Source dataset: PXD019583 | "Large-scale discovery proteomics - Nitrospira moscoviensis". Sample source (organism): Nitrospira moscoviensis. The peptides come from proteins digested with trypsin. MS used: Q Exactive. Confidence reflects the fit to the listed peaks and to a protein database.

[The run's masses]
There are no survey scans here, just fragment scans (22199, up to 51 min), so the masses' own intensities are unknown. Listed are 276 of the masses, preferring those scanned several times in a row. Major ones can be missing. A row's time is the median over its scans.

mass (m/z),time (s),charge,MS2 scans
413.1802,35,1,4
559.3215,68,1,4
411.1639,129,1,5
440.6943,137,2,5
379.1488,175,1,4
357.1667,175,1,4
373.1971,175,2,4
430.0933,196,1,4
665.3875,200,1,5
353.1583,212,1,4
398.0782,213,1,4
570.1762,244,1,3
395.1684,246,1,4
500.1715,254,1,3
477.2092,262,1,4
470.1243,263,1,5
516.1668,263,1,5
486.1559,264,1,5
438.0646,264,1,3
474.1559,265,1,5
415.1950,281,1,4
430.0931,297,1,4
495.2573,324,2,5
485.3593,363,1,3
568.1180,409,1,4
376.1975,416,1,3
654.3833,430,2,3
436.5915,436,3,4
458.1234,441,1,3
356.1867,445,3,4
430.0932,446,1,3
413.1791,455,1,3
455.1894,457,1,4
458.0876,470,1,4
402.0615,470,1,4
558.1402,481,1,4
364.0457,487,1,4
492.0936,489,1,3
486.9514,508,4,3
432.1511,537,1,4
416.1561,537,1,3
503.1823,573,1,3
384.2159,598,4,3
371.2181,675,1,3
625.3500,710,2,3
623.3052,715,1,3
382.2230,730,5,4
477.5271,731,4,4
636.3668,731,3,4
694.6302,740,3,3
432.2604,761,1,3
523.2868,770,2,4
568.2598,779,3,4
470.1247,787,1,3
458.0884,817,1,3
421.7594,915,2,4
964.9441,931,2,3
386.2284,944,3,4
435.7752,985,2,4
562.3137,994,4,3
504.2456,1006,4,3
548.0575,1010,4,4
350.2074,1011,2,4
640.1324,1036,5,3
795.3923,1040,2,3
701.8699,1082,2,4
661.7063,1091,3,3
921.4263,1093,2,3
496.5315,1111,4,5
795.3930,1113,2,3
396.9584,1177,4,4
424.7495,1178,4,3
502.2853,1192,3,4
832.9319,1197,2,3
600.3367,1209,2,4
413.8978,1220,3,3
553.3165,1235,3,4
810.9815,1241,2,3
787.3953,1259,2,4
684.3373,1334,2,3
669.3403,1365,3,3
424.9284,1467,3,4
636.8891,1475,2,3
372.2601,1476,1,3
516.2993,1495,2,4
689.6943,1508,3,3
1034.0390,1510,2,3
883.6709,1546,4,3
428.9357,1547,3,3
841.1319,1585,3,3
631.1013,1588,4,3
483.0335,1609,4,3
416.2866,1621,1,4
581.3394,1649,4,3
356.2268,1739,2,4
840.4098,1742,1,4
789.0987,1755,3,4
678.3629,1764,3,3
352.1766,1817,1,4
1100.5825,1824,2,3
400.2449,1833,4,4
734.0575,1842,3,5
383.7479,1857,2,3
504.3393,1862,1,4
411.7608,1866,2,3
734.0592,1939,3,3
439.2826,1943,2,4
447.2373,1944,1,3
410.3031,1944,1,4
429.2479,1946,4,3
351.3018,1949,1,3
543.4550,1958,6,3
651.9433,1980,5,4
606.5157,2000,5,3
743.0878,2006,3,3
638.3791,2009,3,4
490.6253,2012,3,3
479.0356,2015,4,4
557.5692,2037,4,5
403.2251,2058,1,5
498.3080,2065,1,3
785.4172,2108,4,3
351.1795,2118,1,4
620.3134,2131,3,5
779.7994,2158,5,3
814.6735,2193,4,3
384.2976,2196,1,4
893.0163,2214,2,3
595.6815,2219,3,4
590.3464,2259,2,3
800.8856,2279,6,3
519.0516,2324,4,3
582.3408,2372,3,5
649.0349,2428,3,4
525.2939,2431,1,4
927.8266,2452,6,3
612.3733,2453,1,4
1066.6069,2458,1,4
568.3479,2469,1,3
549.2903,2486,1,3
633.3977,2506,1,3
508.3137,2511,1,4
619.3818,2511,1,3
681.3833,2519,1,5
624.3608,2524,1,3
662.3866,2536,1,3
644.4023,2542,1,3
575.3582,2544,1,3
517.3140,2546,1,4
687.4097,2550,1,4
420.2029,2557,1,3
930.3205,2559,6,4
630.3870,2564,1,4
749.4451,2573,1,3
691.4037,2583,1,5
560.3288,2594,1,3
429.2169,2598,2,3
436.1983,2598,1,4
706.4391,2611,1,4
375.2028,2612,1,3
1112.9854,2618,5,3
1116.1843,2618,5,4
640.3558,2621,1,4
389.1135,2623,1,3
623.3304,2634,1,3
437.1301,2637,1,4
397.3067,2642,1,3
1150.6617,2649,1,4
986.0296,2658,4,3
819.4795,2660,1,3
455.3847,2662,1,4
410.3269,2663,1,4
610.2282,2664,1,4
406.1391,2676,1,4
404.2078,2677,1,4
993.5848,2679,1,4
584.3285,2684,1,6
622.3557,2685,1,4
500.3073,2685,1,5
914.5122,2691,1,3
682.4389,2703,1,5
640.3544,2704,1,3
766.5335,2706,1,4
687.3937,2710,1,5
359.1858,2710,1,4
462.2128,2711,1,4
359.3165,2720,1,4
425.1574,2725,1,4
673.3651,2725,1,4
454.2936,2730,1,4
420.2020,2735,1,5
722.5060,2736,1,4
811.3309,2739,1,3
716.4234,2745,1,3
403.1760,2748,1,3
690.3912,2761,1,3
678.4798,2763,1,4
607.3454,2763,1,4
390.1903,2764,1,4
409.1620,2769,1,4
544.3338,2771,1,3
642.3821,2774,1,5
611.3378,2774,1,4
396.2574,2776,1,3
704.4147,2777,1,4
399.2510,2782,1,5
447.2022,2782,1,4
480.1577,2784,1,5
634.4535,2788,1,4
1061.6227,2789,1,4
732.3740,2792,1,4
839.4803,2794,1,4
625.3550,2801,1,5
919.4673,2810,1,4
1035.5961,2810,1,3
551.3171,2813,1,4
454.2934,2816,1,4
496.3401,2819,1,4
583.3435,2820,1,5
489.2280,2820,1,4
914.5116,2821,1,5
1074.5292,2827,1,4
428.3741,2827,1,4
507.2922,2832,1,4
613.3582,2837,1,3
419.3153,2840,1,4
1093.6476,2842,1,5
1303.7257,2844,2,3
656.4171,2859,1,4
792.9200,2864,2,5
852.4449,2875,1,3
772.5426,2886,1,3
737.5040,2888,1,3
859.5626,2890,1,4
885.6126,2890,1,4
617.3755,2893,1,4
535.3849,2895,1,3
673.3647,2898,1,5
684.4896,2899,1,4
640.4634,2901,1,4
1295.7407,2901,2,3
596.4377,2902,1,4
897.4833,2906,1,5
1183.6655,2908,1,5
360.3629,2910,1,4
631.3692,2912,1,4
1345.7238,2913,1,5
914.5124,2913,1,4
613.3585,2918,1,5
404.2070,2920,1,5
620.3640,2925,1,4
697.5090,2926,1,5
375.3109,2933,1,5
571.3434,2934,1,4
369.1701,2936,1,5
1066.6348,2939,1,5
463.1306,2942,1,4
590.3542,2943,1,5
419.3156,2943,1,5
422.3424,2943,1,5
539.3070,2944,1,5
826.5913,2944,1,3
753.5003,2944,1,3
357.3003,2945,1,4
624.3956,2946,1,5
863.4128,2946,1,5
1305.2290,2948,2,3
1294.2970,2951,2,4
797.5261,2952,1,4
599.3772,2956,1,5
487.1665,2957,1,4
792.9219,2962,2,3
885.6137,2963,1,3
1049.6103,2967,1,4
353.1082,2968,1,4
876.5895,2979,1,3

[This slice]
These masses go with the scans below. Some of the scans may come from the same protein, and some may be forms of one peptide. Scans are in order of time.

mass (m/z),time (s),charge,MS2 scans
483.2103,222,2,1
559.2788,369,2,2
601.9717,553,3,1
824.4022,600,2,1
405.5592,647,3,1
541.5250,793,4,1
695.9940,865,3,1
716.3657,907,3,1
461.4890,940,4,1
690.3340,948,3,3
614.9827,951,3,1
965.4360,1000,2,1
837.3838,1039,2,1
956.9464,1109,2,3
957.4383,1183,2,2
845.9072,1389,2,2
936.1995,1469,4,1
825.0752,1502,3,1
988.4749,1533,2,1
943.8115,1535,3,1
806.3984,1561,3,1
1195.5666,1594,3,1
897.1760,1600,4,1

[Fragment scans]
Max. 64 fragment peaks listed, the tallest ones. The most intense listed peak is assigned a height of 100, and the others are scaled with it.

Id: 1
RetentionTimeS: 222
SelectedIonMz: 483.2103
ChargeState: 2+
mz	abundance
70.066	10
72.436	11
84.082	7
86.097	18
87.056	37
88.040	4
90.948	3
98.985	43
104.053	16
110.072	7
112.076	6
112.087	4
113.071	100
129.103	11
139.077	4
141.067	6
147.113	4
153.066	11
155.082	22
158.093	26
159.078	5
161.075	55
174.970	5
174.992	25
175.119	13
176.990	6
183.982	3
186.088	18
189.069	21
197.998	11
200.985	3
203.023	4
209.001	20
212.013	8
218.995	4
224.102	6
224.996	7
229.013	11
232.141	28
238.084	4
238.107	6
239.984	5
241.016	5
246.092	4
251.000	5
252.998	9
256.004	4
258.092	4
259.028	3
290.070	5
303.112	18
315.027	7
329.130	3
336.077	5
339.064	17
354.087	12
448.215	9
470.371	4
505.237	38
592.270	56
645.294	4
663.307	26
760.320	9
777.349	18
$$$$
Best hit: GMNASGSEGR (very high, 99%)
From: Peptidoglycan-associated protein (pal, A0A0K2GHI3)
Assignments:
mz,ion
175.119,y1
232.141,y2
448.215,y4
505.237,y5
592.270,y6
663.307,y7
777.349,y8
189.069,b2
303.112,b3
158.093,y1-NH3
645.294,y7-H2O
760.320,y8-NH3
161.075,a2
87.056,imm. N
104.053,imm. M
112.087,imm. R-NH3

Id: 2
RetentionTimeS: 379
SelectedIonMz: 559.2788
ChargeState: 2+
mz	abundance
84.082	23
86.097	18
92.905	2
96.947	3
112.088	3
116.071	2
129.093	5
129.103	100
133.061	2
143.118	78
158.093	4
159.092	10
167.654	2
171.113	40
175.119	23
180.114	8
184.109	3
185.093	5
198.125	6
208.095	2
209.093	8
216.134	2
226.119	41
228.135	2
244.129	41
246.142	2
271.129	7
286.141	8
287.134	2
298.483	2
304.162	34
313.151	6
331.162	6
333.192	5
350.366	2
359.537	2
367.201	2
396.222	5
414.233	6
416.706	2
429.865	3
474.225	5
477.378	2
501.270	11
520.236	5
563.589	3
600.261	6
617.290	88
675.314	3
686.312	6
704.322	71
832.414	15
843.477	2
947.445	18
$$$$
Best hit: GLDKSPSEER (very high, 99%)
From: Peptidoglycan-associated protein (pal, A0A0K2GHI3)
Assignments:
mz,ion
175.119,y1
304.162,y2
520.236,y4
617.290,y5
704.322,y6
832.414,y7
416.706,y7++
947.445,y8
474.225,y8++
171.113,b2
286.141,b3
414.233,b4
501.270,b5
158.093,y1-NH3
287.134,y2-NH3
600.261,y5-NH3
686.312,y6-H2O
396.222,b4-H2O
143.118,a2
185.093,int(SP)
198.125,int(KS-H2O)
216.134,int(KS)
244.129,int(DK)
313.151,int(DKS-H2O)
331.162,int(DKS)
84.082,imm. K-NH3
86.097,imm. L/I
112.088,imm. R-NH3

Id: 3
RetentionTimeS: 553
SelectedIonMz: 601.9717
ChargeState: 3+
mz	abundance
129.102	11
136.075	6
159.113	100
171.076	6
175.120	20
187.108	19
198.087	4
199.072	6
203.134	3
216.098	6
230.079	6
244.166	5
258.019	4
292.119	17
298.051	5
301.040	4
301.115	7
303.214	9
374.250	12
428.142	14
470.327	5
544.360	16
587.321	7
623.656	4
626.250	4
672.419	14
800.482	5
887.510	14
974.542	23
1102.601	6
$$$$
Best hit: SVQSGGDAQSSQQGLAKR (very high, 99%)
From: Peptidoglycan-associated protein (pal, A0A0K2GHI3)
Assignments:
mz,ion
175.120,y1
303.214,y2
374.250,y3
544.360,y5
672.419,y6
800.482,y7
887.510,y8
974.542,y9
1102.601,y10
587.321,y11++
187.108,b2
159.113,a2
198.087,int(QS-H2O)
216.098,int(QS)
230.079,int(GGD)
301.115,int(GGDA)

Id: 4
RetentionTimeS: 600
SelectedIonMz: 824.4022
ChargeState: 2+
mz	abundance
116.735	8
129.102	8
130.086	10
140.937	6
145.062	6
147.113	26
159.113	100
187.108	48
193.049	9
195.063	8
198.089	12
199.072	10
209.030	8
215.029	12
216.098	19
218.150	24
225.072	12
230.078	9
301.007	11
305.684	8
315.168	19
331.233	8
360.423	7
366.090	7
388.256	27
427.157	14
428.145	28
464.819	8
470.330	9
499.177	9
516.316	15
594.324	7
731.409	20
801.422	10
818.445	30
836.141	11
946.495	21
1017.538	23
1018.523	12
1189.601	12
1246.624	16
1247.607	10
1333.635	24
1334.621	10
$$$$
Compared with scan 3, the neutral mass is about 156.10 Da lighter. Shared peaks include scan 3's b2. Moved by the same mass: scan 3's y2 to 147.113 (y1 here), y3 to 218.150 (y2 here), y5 to 388.256 (y4 here), y6 to 516.316 (y5 here), y8 to 731.409 (y7 here).
Best hit: SVQSGGDAQSSQQGLAK (very high, 99%)
From: Peptidoglycan-associated protein (pal, A0A0K2GHI3)
Assignments:
mz,ion
147.113,y1
218.150,y2
331.233,y3
388.256,y4
516.316,y5
731.409,y7
818.445,y8
946.495,y9
1017.538,y10
1189.601,y12
1246.624,y13
1333.635,y14
187.108,b2
315.168,b3
129.102,y1-H2O
130.086,y1-NH3
801.422,y8-NH3
159.113,a2
145.062,int(SG)
198.089,int(QS-H2O)
216.098,int(QS)
230.078,int(GGD)

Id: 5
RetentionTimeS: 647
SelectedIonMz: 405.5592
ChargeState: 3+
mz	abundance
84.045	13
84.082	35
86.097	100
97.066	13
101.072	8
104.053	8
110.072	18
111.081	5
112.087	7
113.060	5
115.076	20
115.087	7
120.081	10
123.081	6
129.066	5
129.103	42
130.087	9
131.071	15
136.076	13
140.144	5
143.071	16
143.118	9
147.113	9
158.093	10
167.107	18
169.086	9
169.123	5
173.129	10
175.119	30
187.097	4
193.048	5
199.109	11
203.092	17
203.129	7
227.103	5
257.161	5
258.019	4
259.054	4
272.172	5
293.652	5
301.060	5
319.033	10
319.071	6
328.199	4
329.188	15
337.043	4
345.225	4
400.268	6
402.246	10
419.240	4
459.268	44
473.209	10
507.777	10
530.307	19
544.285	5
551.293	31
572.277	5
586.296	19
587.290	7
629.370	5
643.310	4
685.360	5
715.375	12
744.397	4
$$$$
Best hit: LSNRDVAGGGLR (very high, 99%)
From: Peptidoglycan-associated protein (pal, A0A0K2GHI3)
Assignments:
mz,ion
175.119,y1
345.225,y3
402.246,y4
459.268,y5
530.307,y6
629.370,y7
744.397,y8
507.777,y10++
551.293,y11++
586.296,b5
293.652,b5++
685.360,b6
158.093,y1-NH3
328.199,y3-NH3
173.129,a2
473.209,int(SNRD)
86.097,imm. L/I
112.087,imm. R-NH3

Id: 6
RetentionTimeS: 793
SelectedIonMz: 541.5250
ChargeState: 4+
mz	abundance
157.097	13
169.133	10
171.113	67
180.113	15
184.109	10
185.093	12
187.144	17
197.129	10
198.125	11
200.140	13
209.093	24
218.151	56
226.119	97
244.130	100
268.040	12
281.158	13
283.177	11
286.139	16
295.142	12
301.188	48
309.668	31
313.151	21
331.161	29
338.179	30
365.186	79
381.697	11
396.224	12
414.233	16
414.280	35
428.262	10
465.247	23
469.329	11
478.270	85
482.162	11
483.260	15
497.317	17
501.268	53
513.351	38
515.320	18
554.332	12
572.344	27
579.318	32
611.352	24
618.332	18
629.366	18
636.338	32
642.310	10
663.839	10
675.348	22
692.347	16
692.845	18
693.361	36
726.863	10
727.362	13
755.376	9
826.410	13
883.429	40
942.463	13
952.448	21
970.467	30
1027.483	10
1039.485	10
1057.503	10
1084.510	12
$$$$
Compared with scan 2, the neutral mass is about 1045.53 Da heavier. Shared peaks include scan 2's b2, b3, b4 and b5.
Best hit: GLDKSPSEERVGAGSGGTLM[Oxidation]AK (very high, 99%)
From: Peptidoglycan-associated protein (pal, A0A0K2GHI3)
Assignments:
mz,ion
218.151,y2
365.186,y3
478.270,y4
579.318,y5
636.338,y6
693.361,y7
675.348,y14++
171.113,b2
286.139,b3
414.233,b4
501.268,b5
663.839,b13++
692.347,b14++
200.140,y2-H2O
301.188,y3-CH4SO
515.320,y5-CH4SO
281.158,y5-H2O++
572.344,y6-CH4SO
618.332,y6-H2O
309.668,y6-H2O++
629.366,y7-CH4SO
338.179,y7-H2O++
381.697,y8-H2O++
396.224,b4-H2O
483.260,b5-H2O
726.863,b15-H2O++
755.376,b16-H2O++
157.097,int(VG)
185.093,int(SP)
244.130,int(DK)
313.151,int(DKS-H2O)
331.161,int(DKS)
692.845,b14++ iso1
727.362,b15-H2O++ iso1

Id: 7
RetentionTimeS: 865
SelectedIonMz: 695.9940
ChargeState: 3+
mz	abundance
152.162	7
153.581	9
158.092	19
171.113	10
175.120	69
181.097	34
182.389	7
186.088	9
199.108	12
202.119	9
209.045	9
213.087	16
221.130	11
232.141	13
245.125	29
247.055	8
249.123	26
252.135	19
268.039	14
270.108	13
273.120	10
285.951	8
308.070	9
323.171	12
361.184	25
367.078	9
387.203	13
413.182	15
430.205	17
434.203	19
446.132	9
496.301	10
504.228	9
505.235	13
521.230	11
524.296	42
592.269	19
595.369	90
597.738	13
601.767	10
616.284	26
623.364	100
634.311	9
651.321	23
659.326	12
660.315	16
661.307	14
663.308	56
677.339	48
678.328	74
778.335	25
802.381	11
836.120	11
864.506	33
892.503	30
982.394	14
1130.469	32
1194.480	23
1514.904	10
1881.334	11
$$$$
Against scan 1, the neutral mass is about 1120.55 Da heavier. Recurring here: scan 1's y1, y2, y5, y6 and y7.
Best hit: RAAPGAVPTAPDGM[Oxidation]N[Deamidated]ASGSEGR (very high, 99%)
From: Peptidoglycan-associated protein (pal, A0A0K2GHI3)
Assignments:
mz,ion
175.120,y1
232.141,y2
361.184,y3
181.097,y3++
505.235,y5
592.269,y6
663.308,y7
778.335,y8
982.394,y10
1194.480,y12
597.738,y12++
524.296,b6
623.364,b7
892.503,b10
158.092,y1-NH3
430.205,y4-H2O
1130.469,y12-CH4SO
496.301,a6
595.369,a7
864.506,a10
270.108,int(PDG)

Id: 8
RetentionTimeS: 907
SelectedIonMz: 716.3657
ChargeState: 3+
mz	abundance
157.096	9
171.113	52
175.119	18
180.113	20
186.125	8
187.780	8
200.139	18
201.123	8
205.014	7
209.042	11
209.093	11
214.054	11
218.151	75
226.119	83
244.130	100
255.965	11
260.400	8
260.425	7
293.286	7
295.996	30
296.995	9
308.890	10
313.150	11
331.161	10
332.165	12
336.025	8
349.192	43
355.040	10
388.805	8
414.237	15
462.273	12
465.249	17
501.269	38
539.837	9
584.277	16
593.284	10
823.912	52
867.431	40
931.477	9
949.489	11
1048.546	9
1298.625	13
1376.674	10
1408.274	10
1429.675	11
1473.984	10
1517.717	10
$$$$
Compared with scan 6, this peptide measures about 16.00 Da lighter. Shared peaks include that scan's b2, b4, b5 and y2. Moved by the same mass: that scan's y3 to 349.192, y4 to 462.273.
Best hit: GLDKSPSEERVGAGSGGTLMAK (high, 90%)
From: Peptidoglycan-associated protein (pal, A0A0K2GHI3)
Assignments:
mz,ion
218.151,y2
349.192,y3
462.273,y4
949.489,y11
1048.546,y12
823.912,y17++
867.431,y18++
931.477,y19++
171.113,b2
414.237,b4
501.269,b5
200.139,y2-H2O
201.123,y2-NH3
332.165,y3-NH3
157.096,int(VG)
244.130,int(DK)
313.150,int(DKS-H2O)
331.161,int(DKS)

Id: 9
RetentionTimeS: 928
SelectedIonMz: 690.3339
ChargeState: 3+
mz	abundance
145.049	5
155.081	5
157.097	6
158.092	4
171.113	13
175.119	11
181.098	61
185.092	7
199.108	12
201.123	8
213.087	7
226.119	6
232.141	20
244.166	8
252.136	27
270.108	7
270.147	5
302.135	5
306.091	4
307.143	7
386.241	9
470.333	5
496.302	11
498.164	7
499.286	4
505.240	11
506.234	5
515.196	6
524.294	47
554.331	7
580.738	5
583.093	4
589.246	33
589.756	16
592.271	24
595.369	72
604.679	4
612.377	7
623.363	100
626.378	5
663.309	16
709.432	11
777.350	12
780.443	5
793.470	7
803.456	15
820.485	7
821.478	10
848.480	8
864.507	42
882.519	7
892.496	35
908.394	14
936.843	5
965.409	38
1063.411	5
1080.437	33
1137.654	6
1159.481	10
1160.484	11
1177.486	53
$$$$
Relative to scan 1, this peptide measures about 1103.57 Da heavier. Recurring here: scan 1's y1, y2, y5, y6, y7 and y8.
Best hit: RAAPGAVPTAPDGMNASGSEGR (very high, 99%)
From: Peptidoglycan-associated protein (pal, A0A0K2GHI3)
Assignments:
mz,ion
175.119,y1
232.141,y2
181.098,y3++
505.240,y5
592.271,y6
663.309,y7
777.350,y8
908.394,y9
965.409,y10
1080.437,y11
1177.486,y12
589.246,y12++
524.294,b6
623.363,b7
821.478,b9
892.496,b10
158.092,y1-NH3
1063.411,y11-NH3
1159.481,y12-H2O
1160.484,y12-NH3
580.738,y12-NH3++
803.456,b9-H2O
496.302,a6
595.369,a7
793.470,a9
864.507,a10
155.081,int(PG)
171.113,int(AV)
185.092,int(PD-CO)
199.108,int(PT)
213.087,int(PD)
226.119,int(APG)
252.136,int(PTA-H2O)
270.108,int(PDG)
270.147,int(PTA)
515.196,int(PDGMN)

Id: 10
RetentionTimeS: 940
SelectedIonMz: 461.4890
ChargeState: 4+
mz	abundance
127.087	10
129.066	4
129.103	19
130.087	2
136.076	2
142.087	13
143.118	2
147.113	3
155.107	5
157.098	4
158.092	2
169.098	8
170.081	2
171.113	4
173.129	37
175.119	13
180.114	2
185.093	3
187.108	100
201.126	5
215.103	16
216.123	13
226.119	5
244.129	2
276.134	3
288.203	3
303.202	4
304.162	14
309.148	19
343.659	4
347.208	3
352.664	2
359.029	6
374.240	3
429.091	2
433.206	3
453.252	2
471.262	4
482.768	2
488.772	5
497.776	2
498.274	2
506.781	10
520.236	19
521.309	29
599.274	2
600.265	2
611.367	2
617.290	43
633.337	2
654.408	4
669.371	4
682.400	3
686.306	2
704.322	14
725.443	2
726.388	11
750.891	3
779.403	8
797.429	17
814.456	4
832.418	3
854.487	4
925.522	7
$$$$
Relative to scan 2, the neutral mass is about 725.38 Da heavier. Recurring here: scan 2's y1, y2, y4, y5, y6 and y7. Shifted by that mass, divided by the ion's charge: scan 2's y7++ to 779.403 (y15++ here).
Best hit: DVAGGGLRGLDKSPSEER (very high, 99%)
From: Peptidoglycan-associated protein (pal, A0A0K2GHI3)
Assignments:
mz,ion
175.119,y1
304.162,y2
433.206,y3
520.236,y4
617.290,y5
309.148,y5++
704.322,y6
352.664,y6++
832.418,y7
750.891,y14++
779.403,y15++
215.103,b2
726.388,b8
158.092,y1-NH3
599.274,y5-H2O
600.265,y5-NH3
686.306,y6-H2O
343.659,y6-H2O++
187.108,a2
129.066,int(AG)
143.118,int(VA-CO)
157.098,int(SP-CO)
171.113,int(VA)
185.093,int(SP)
244.129,int(DK)

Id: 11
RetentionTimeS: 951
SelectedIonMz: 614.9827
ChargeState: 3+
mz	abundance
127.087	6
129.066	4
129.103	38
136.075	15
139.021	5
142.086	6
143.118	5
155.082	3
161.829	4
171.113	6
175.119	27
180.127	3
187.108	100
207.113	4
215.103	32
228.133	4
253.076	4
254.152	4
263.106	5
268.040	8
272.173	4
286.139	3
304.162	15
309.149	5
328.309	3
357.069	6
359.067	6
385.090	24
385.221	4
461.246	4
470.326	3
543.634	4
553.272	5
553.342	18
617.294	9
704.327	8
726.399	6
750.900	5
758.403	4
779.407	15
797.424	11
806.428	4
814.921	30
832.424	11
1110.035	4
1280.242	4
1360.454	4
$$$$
The same neutral mass as scan 10, at another charge and at about the same time. The peaks in common include that scan's y1, y2, y5, y5++, y6, y7, y14++ and y15++.
Best hit: DVAGGGLRGLDKSPSEER (very high, 99%)
From: Peptidoglycan-associated protein (pal, A0A0K2GHI3)
Assignments:
mz,ion
175.119,y1
304.162,y2
617.294,y5
309.149,y5++
704.327,y6
832.424,y7
750.900,y14++
779.407,y15++
814.921,y16++
215.103,b2
286.139,b3
726.399,b8
187.108,a2
129.066,int(AG)
143.118,int(VA-CO)
171.113,int(VA)
228.133,int(VAG)

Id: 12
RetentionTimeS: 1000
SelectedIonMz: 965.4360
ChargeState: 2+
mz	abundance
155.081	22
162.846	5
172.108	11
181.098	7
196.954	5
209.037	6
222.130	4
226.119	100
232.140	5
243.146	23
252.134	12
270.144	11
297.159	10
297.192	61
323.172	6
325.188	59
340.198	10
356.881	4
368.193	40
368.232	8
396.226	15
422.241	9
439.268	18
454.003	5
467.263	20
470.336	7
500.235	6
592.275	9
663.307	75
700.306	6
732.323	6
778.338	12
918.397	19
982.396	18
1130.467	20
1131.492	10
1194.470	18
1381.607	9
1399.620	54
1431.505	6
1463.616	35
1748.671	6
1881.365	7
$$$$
Against scan 7, this peptide measures about 156.10 Da lighter. The peaks in common include that scan's y2, y6, y7, y8, y10 and y12. Shifted by that mass: that scan's b6 to 368.193 (b5 here), b7 to 467.263 (b6 here).
Best hit: AAPGAVPTAPDGM[Oxidation]N[Deamidated]ASGSEGR (high, 90%)
From: Peptidoglycan-associated protein (pal, A0A0K2GHI3)
Assignments:
mz,ion
232.140,y2
592.275,y6
663.307,y7
778.338,y8
982.396,y10
1194.470,y12
1463.616,y15
732.323,y15++
297.159,b4
368.193,b5
467.263,b6
918.397,y10-CH4SO
1399.620,y15-CH4SO
340.198,a5
439.268,a6
226.119,int(APG)
252.134,int(PTA-H2O)
270.144,int(PTA)
325.188,int(PGAV)
422.241,int(PGAVP)

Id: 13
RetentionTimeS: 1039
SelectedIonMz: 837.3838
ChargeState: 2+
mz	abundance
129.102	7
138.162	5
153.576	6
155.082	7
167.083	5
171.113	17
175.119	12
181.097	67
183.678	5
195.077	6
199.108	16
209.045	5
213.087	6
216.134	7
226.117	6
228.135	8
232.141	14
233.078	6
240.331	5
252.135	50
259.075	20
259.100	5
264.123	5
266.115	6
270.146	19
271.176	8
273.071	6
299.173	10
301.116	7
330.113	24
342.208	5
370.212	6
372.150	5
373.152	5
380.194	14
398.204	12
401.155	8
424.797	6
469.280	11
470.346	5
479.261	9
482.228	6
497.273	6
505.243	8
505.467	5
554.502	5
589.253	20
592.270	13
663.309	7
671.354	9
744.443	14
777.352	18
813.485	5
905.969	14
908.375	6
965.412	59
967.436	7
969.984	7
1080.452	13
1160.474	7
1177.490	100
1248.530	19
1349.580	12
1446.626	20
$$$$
Relative to scan 9, the neutral mass is about 395.23 Da lighter. Recurring here: scan 9's y5, y6, y7, y8, y10, y11, y12 and y12++. Moved by the same mass: that scan's b7 to 228.135 (b3 here), b10 to 497.273 (b6 here).
Best hit: GAVPTAPDGMNASGSEGR (very high, 99%)
From: Peptidoglycan-associated protein (pal, A0A0K2GHI3)
Assignments:
mz,ion
175.119,y1
232.141,y2
505.243,y5
592.270,y6
663.309,y7
777.352,y8
965.412,y10
1080.452,y11
1177.490,y12
589.253,y12++
1248.530,y13
1349.580,y14
1446.626,y15
228.135,b3
497.273,b6
1160.474,y12-NH3
479.261,b6-H2O
469.280,a6
171.113,int(AV)
181.097,int(PT-H2O)
199.108,int(PT)
213.087,int(PD)
252.135,int(PTA-H2O)
270.146,int(PTA)
482.228,int(PTAPD)

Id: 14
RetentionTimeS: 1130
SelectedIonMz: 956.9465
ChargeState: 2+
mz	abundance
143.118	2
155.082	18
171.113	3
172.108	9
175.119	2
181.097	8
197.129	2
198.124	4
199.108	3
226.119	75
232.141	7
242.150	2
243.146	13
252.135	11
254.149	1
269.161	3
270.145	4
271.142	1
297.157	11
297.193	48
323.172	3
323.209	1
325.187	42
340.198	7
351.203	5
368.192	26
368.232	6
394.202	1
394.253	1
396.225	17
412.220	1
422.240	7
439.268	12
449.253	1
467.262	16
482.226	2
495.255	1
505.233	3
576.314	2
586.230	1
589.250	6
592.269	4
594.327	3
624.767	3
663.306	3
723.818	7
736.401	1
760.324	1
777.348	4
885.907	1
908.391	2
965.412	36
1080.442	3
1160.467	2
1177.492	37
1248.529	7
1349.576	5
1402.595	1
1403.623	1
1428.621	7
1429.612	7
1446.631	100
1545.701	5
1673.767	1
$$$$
Compared with scan 9, this peptide measures about 156.10 Da lighter. Shared peaks include that scan's y6, y7, y8, y9, y10, y11, y12 and y12++. Shifted by that mass: that scan's b6 to 368.192 (b5 here), b7 to 467.262 (b6 here), b10 to 736.401 (b9 here).
Best hit: AAPGAVPTAPDGMNASGSEGR (very high, 99%)
From: Peptidoglycan-associated protein (pal, A0A0K2GHI3)
Assignments:
mz,ion
175.119,y1
232.141,y2
505.233,y5
592.269,y6
663.306,y7
777.348,y8
908.391,y9
965.412,y10
1080.442,y11
1177.492,y12
589.250,y12++
1248.529,y13
624.767,y13++
1349.576,y14
1446.631,y15
723.818,y15++
1545.701,y16
1673.767,y18
885.907,y19++
297.157,b4
368.192,b5
467.262,b6
736.401,b9
760.324,y8-NH3
1160.467,y12-NH3
1428.621,y15-H2O
1429.612,y15-NH3
449.253,b6-H2O
269.161,a4
340.198,a5
439.268,a6
143.118,int(AV-CO)
155.082,int(PG)
171.113,int(AV)
181.097,int(PT-H2O)
197.129,int(VP)
199.108,int(PT)
226.119,int(APG)
252.135,int(PTA-H2O)
270.145,int(PTA)
325.187,int(PGAV)
422.240,int(PGAVP)
482.226,int(PTAPD)
586.230,int(PDGMNA)

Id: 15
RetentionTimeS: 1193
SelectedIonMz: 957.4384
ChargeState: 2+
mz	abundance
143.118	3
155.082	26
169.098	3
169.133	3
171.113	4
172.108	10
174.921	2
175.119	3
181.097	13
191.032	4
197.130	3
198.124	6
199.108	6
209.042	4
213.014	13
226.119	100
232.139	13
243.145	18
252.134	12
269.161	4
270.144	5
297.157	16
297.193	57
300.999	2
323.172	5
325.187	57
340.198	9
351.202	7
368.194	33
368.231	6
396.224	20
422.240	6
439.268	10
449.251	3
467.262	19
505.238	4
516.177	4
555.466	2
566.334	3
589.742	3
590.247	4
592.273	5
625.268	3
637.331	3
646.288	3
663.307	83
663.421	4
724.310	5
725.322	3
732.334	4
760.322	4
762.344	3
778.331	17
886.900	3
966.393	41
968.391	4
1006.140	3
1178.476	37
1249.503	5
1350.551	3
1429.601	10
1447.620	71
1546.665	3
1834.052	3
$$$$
Against scan 14, this peptide measures about 0.98 Da heavier. Shared peaks include scan 14's b4, b5, b6, y1, y2, y5, y6 and y7. Shifted by that mass, divided by the ion's charge: scan 14's y8 to 778.331, y10 to 966.393, y12 to 1178.476, y12++ to 589.742, y13 to 1249.503.
Best hit: AAPGAVPTAPDGMN[Deamidated]ASGSEGR (very high, 99%)
From: Peptidoglycan-associated protein (pal, A0A0K2GHI3)
Assignments:
mz,ion
175.119,y1
232.139,y2
505.238,y5
592.273,y6
663.307,y7
778.331,y8
966.393,y10
1178.476,y12
589.742,y12++
1249.503,y13
625.268,y13++
1350.551,y14
1447.620,y15
724.310,y15++
1546.665,y16
297.157,b4
368.194,b5
467.262,b6
646.288,y7-NH3
760.322,y8-H2O
1429.601,y15-H2O
449.251,b6-H2O
269.161,a4
340.198,a5
439.268,a6
143.118,int(AV-CO)
155.082,int(PG)
169.098,int(AP)
169.133,int(VP-CO)
171.113,int(AV)
181.097,int(PT-H2O)
197.130,int(VP)
199.108,int(PT)
226.119,int(APG)
252.134,int(PTA-H2O)
270.144,int(PTA)
325.187,int(PGAV)
422.240,int(PGAVP)
516.177,int(PDGMN[Deamidated])
590.247,y12++ iso1

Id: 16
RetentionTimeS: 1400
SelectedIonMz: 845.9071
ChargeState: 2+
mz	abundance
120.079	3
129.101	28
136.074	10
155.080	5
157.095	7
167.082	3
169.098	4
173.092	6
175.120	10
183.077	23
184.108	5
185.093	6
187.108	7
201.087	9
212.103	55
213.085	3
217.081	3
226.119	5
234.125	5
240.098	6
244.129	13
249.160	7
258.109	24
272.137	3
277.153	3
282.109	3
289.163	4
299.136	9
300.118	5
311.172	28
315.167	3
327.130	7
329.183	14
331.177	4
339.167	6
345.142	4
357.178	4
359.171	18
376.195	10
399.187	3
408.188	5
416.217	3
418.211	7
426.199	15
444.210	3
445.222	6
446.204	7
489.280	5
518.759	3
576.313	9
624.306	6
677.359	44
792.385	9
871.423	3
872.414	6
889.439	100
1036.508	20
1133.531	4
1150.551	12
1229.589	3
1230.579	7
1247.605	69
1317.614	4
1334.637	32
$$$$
Best hit: EAGVSPNFPDTSLSNR (very high, 99%)
From: Peptidoglycan-associated protein (pal, A0A0K2GHI3)
Assignments:
mz,ion
175.120,y1
289.163,y2
376.195,y3
489.280,y4
576.313,y5
677.359,y6
792.385,y7
889.439,y8
445.222,y8++
1036.508,y9
518.759,y9++
1150.551,y10
1247.605,y11
624.306,y11++
1334.637,y12
201.087,b2
258.109,b3
357.178,b4
444.210,b5
272.137,y2-NH3
359.171,y3-NH3
871.423,y8-H2O
872.414,y8-NH3
1133.531,y10-NH3
1229.589,y11-H2O
1230.579,y11-NH3
1317.614,y12-NH3
183.077,b2-H2O
240.098,b3-H2O
339.167,b4-H2O
426.199,b5-H2O
173.092,a2
329.183,a4
416.217,a5
167.082,int(SP-H2O)
169.098,int(VS-H2O)
184.108,int(PN-CO)
185.093,int(SP)
187.108,int(VS)
212.103,int(PN)
217.081,int(DT)
226.119,int(GVS-H2O)
244.129,int(GVS)
299.136,int(SPN)
315.167,int(LSN)
446.204,int(SPNF)
120.079,imm. F

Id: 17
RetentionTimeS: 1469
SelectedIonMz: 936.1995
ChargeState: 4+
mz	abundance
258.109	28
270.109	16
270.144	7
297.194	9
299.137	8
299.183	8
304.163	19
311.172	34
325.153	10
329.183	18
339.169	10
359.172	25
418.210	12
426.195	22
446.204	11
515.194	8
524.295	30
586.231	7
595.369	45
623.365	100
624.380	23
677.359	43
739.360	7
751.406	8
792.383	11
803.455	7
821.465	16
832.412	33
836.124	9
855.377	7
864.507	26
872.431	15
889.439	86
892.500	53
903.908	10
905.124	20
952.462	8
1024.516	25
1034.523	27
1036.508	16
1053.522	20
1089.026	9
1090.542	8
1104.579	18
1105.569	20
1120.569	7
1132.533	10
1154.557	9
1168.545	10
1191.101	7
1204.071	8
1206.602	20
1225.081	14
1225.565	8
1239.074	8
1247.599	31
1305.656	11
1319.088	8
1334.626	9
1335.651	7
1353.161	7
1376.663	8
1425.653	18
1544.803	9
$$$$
Best hit: RAAPGAVPTAPDGMNASGSEGREAGVSPNFPDTSLSNR via the M+1 peak (high, 90%)
From: Peptidoglycan-associated protein (pal, A0A0K2GHI3)
Assignments:
mz,ion
677.359,y6
792.383,y7
889.439,y8
1036.508,y9
1247.599,y11
1334.626,y12
952.462,y18++
1089.026,y21++
1132.533,y22++
1225.081,y24++
1319.088,y26++
299.183,b3
524.295,b6
623.365,b7
821.465,b9
892.500,b10
1104.579,b12
739.360,b16++
1154.557,b25++
1204.071,b26++
1353.161,b29++
359.172,y3-NH3
803.455,b9-H2O
1239.074,b27-NH3++
595.369,a7
864.507,a10
258.109,int(EAG)
270.109,int(PDG)
270.144,int(PTA)
299.137,int(SPN)
446.204,int(SPNF)
515.194,int(PDGMN)
586.231,int(PDGMNA)

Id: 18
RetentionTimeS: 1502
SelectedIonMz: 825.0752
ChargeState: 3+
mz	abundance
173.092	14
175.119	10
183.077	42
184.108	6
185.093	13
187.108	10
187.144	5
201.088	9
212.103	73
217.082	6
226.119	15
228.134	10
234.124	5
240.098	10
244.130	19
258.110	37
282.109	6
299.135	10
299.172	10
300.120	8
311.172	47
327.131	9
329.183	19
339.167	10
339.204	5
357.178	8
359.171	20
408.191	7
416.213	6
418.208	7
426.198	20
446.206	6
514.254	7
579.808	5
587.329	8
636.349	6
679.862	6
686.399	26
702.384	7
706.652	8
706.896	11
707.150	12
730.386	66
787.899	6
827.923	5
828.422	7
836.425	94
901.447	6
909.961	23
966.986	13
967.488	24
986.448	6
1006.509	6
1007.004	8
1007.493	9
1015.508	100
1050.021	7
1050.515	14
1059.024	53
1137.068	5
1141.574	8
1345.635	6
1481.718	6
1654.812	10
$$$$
Best hit: unknown

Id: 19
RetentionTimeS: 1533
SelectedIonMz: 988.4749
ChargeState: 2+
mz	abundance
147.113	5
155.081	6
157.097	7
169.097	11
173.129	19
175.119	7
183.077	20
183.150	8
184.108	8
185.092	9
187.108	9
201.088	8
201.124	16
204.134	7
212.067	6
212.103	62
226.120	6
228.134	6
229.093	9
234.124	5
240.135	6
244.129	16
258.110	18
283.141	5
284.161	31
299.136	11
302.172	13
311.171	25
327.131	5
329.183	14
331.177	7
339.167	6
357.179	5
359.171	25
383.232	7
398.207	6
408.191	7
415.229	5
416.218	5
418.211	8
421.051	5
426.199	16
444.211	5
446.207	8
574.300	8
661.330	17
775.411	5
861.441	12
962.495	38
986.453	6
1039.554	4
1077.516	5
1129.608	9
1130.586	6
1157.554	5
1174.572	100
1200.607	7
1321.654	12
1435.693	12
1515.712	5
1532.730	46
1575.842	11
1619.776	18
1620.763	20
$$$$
Relative to scan 16, the neutral mass is about 285.14 Da heavier. Recurring here: that scan's b2, b3, b4 and b5. Moved by the same mass: scan 16's y2 to 574.300 (y5 here), y3 to 661.330 (y6 here), y5 to 861.441 (y8 here), y6 to 962.495 (y9 here), y7 to 1077.516 (y10 here).
Best hit: EAGVSPNFPDTSLSNRDVA (very high, 99%)
From: Peptidoglycan-associated protein (pal, A0A0K2GHI3)
Assignments:
mz,ion
574.300,y5
661.330,y6
861.441,y8
962.495,y9
1077.516,y10
1174.572,y11
1321.654,y12
1435.693,y13
1532.730,y14
1619.776,y15
201.088,b2
258.110,b3
357.179,b4
444.211,b5
1157.554,y11-NH3
1515.712,y14-NH3
183.077,b2-H2O
339.167,b4-H2O
426.199,b5-H2O
329.183,a4
416.218,a5
157.097,int(GV)
169.097,int(VS-H2O)
173.129,int(SL-CO)
184.108,int(PN-CO)
185.092,int(SP)
187.108,int(VS)
201.124,int(SL)
212.103,int(PN)
226.120,int(GVS-H2O)
228.134,int(AGV)
244.129,int(GVS)
284.161,int(VSP)
299.136,int(SPN)
302.172,int(TSL)
359.171,int(PNF)
398.207,int(VSPN)
446.207,int(SPNF)

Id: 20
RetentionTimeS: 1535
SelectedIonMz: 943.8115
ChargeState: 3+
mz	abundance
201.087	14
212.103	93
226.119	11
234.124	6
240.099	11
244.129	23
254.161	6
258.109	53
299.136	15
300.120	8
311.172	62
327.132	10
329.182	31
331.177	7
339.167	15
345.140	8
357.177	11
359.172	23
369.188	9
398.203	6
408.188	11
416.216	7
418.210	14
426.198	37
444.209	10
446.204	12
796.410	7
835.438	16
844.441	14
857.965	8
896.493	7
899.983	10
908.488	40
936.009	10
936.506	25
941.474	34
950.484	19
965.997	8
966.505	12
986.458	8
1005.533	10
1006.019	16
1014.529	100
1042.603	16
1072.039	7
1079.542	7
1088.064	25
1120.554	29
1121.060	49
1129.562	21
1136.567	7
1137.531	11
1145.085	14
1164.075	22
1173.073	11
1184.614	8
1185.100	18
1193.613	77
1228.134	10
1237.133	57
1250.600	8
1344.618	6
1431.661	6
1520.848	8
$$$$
Against scan 19, the neutral mass is about 853.48 Da heavier. Shared peaks include that scan's b2, b3, b4 and b5.
Best hit: EAGVSPNFPDTSLSNRDVAGGGLRGLDK (high, 90%)
From: Peptidoglycan-associated protein (pal, A0A0K2GHI3)
Assignments:
mz,ion
1042.603,y11
857.965,y17++
908.488,y18++
965.997,y19++
1014.529,y20++
1088.064,y21++
1145.085,y22++
1193.613,y23++
1237.133,y24++
201.087,b2
258.109,b3
357.177,b4
444.209,b5
244.129,y2-H2O
899.983,y18-NH3++
1005.533,y20-H2O++
1006.019,y20-NH3++
1079.542,y21-NH3++
1136.567,y22-NH3++
1184.614,y23-H2O++
1185.100,y23-NH3++
240.099,b3-H2O
339.167,b4-H2O
426.198,b5-H2O
329.182,a4
416.216,a5
212.103,int(PN)
299.136,int(SPN)
359.172,int(PNF)
398.203,int(VSPN)
446.204,int(SPNF)
966.505,y19++ iso1

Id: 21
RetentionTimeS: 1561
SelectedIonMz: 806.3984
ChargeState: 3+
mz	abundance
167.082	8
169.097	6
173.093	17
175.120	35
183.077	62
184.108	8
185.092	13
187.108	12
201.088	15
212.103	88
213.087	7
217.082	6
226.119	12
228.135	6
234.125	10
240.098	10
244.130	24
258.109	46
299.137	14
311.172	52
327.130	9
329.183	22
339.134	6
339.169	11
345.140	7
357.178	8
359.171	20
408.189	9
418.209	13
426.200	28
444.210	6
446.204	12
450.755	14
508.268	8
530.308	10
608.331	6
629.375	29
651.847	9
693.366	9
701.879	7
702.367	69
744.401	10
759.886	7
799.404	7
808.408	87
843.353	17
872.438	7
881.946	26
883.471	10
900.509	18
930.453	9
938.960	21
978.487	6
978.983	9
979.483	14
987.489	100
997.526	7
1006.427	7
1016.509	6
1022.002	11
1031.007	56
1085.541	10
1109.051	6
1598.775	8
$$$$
Against scan 20, this peptide measures about 412.24 Da lighter. Shared peaks include scan 20's b2, b3, b4 and b5. Shifted by that mass, divided by the ion's charge: that scan's y17++ to 651.847 (y13++ here), y18++ to 702.367 (y14++ here), y19++ to 759.886 (y15++ here), y20++ to 808.408 (y16++ here), y21++ to 881.946 (y17++ here).
Best hit: EAGVSPNFPDTSLSN[Deamidated]RDVAGGGLR (very high, 99%)
From: Peptidoglycan-associated protein (pal, A0A0K2GHI3)
Assignments:
mz,ion
175.120,y1
530.308,y6
629.375,y7
744.401,y8
900.509,y9
450.755,y9++
508.268,y10++
608.331,y12++
651.847,y13++
702.367,y14++
759.886,y15++
808.408,y16++
881.946,y17++
938.960,y18++
987.489,y19++
1031.007,y20++
1109.051,y22++
201.088,b2
258.109,b3
357.178,b4
444.210,b5
883.471,y9-NH3
997.526,y10-H2O
1085.541,y11-NH3
693.366,y14-H2O++
1598.775,y16-NH3
799.404,y16-H2O++
930.453,y18-NH3++
978.487,y19-H2O++
978.983,y19-NH3++
1022.002,y20-H2O++
183.077,b2-H2O
240.098,b3-H2O
339.169,b4-H2O
426.200,b5-H2O
173.093,a2
329.183,a4
167.082,int(SP-H2O)
169.097,int(VS-H2O)
184.108,int(PN-CO)
185.092,int(SP)
187.108,int(VS)
212.103,int(PN)
213.087,int(PD)
217.082,int(DT)
226.119,int(GVS-H2O)
228.135,int(AGV)
244.130,int(GVS)
299.137,int(SPN)
359.171,int(PNF)
446.204,int(SPNF)
979.483,y19-NH3++ iso1

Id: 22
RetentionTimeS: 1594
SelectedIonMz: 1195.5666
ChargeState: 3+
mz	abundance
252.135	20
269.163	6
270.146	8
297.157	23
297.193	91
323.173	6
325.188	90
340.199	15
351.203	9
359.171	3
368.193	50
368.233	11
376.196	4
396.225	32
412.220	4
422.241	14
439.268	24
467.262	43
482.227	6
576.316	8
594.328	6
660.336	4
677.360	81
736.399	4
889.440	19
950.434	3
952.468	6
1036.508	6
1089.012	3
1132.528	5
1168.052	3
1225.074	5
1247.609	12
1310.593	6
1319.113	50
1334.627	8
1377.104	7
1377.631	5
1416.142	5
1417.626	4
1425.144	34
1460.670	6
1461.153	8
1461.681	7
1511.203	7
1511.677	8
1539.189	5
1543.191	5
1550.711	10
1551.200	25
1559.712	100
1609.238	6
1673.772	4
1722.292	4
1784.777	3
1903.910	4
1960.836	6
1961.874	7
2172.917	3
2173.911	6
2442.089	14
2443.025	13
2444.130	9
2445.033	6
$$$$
Relative to scan 14, this peptide measures about 1671.80 Da heavier. Shared peaks include that scan's b4, b5, b6 and b9. Moved by the same mass, divided by the ion's charge: scan 14's y2 to 1903.910 (y18 here), y12++ to 1425.144 (y28++ here), y13++ to 1460.670 (y29++ here), y15++ to 1559.712 (y31++ here).
Best hit: AAPGAVPTAPDGMNASGSEGREAGVSPNFPDTSLSNR (very high, 99%)
From: Peptidoglycan-associated protein (pal, A0A0K2GHI3)
Assignments:
mz,ion
376.196,y3
576.316,y5
677.360,y6
889.440,y8
1036.508,y9
1247.609,y11
1334.627,y12
1903.910,y18
952.468,y18++
1089.012,y21++
1132.528,y22++
1168.052,y23++
1225.074,y24++
1319.113,y26++
1425.144,y28++
1460.670,y29++
1511.203,y30++
1559.712,y31++
1609.238,y32++
297.157,b4
368.193,b5
467.262,b6
736.399,b9
359.171,y3-NH3
660.336,y6-NH3
1673.772,y16-NH3
1310.593,y26-NH3++
1416.142,y28-H2O++
1550.711,y31-H2O++
1551.200,y31-NH3++
269.163,a4
340.199,a5
439.268,a6
252.135,int(PTA-H2O)
270.146,int(PTA)
325.188,int(PGAV)
422.241,int(PGAVP)
482.227,int(PTAPD)

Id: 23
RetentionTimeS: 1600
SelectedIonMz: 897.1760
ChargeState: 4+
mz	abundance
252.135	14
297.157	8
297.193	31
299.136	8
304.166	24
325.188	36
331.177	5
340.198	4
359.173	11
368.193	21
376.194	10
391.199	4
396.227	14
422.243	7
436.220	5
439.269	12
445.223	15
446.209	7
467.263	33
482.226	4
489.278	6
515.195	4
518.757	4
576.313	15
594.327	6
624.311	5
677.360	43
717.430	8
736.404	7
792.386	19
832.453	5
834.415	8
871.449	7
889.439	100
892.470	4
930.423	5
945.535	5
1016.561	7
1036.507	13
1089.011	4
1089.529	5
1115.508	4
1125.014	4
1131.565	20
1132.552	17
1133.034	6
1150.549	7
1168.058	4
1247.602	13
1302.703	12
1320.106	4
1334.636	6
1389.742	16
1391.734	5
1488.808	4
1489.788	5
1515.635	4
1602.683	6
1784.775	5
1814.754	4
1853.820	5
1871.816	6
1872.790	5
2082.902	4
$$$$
Best hit: AAPGAVPTAPDGMNASGSEGREAGVSPNFPDTSLSNR via the M+1 peak (high, 85%) or AAPGAVPTAPDGMN[Deamidated]ASGSEGREAGVSPNFPDTSLSNR (very low, 5%)
The 1 Da shift has two readings: isotope or deamidation.
From: Peptidoglycan-associated protein (pal, A0A0K2GHI3)
Assignments (top candidate):
mz,ion
376.194,y3
489.278,y4
576.313,y5
677.360,y6
792.386,y7
889.439,y8
445.223,y8++
1036.507,y9
518.757,y9++
1150.549,y10
1247.602,y11
624.311,y11++
1334.636,y12
1089.011,y21++
1168.058,y23++
297.157,b4
368.193,b5
467.263,b6
736.404,b9
436.220,y8-H2O++
340.198,a5
439.269,a6
299.136,int(SPN)
325.188,int(PGAV)
359.173,int(PNF)
422.243,int(PGAVP)
482.226,int(PTAPD)
515.195,int(PDGMN)

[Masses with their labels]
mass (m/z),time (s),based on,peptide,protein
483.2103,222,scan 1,GMNASGSEGR,pal
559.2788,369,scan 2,GLDKSPSEER,pal
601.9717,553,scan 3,SVQSGGDAQSSQQGLAKR,pal
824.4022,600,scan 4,SVQSGGDAQSSQQGLAK,pal
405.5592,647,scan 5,LSNRDVAGGGLR,pal
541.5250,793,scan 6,GLDKSPSEERVGAGSGGTLM[Oxidation]AK,pal
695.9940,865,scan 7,RAAPGAVPTAPDGM[Oxidation]N[Deamidated]ASGSEGR,pal
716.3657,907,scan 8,GLDKSPSEERVGAGSGGTLMAK,pal
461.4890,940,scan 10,DVAGGGLRGLDKSPSEER,pal
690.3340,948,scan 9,RAAPGAVPTAPDGMNASGSEGR,pal
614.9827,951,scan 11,DVAGGGLRGLDKSPSEER,pal
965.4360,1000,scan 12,AAPGAVPTAPDGM[Oxidation]N[Deamidated]ASGSEGR,pal
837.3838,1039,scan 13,GAVPTAPDGMNASGSEGR,pal
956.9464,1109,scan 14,AAPGAVPTAPDGMNASGSEGR,pal
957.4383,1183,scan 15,AAPGAVPTAPDGMN[Deamidated]ASGSEGR,pal
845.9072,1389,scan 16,EAGVSPNFPDTSLSNR,pal
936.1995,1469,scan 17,RAAPGAVPTAPDGMNASGSEGREAGVSPNFPDTSLSNR via the M+1 peak,pal
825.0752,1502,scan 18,unknown,-
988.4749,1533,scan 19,EAGVSPNFPDTSLSNRDVA,pal
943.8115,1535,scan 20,EAGVSPNFPDTSLSNRDVAGGGLRGLDK,pal
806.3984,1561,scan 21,EAGVSPNFPDTSLSN[Deamidated]RDVAGGGLR,pal
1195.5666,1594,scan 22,AAPGAVPTAPDGMNASGSEGREAGVSPNFPDTSLSNR,pal
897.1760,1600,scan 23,AAPGAVPTAPDGMNASGSEGREAGVSPNFPDTSLSNR via the M+1 peak,pal

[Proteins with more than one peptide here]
- Scans 1, 2, 3, 4, 5, 6, 7, 8, 9, 10, 11, 12, 13, 14, 15, 16, 17, 19, 20, 21, 22 and 23: 16 peptides of Peptidoglycan-associated protein (pal, A0A0K2GHI3). These scans cover residues 28-112 of its 246 residues.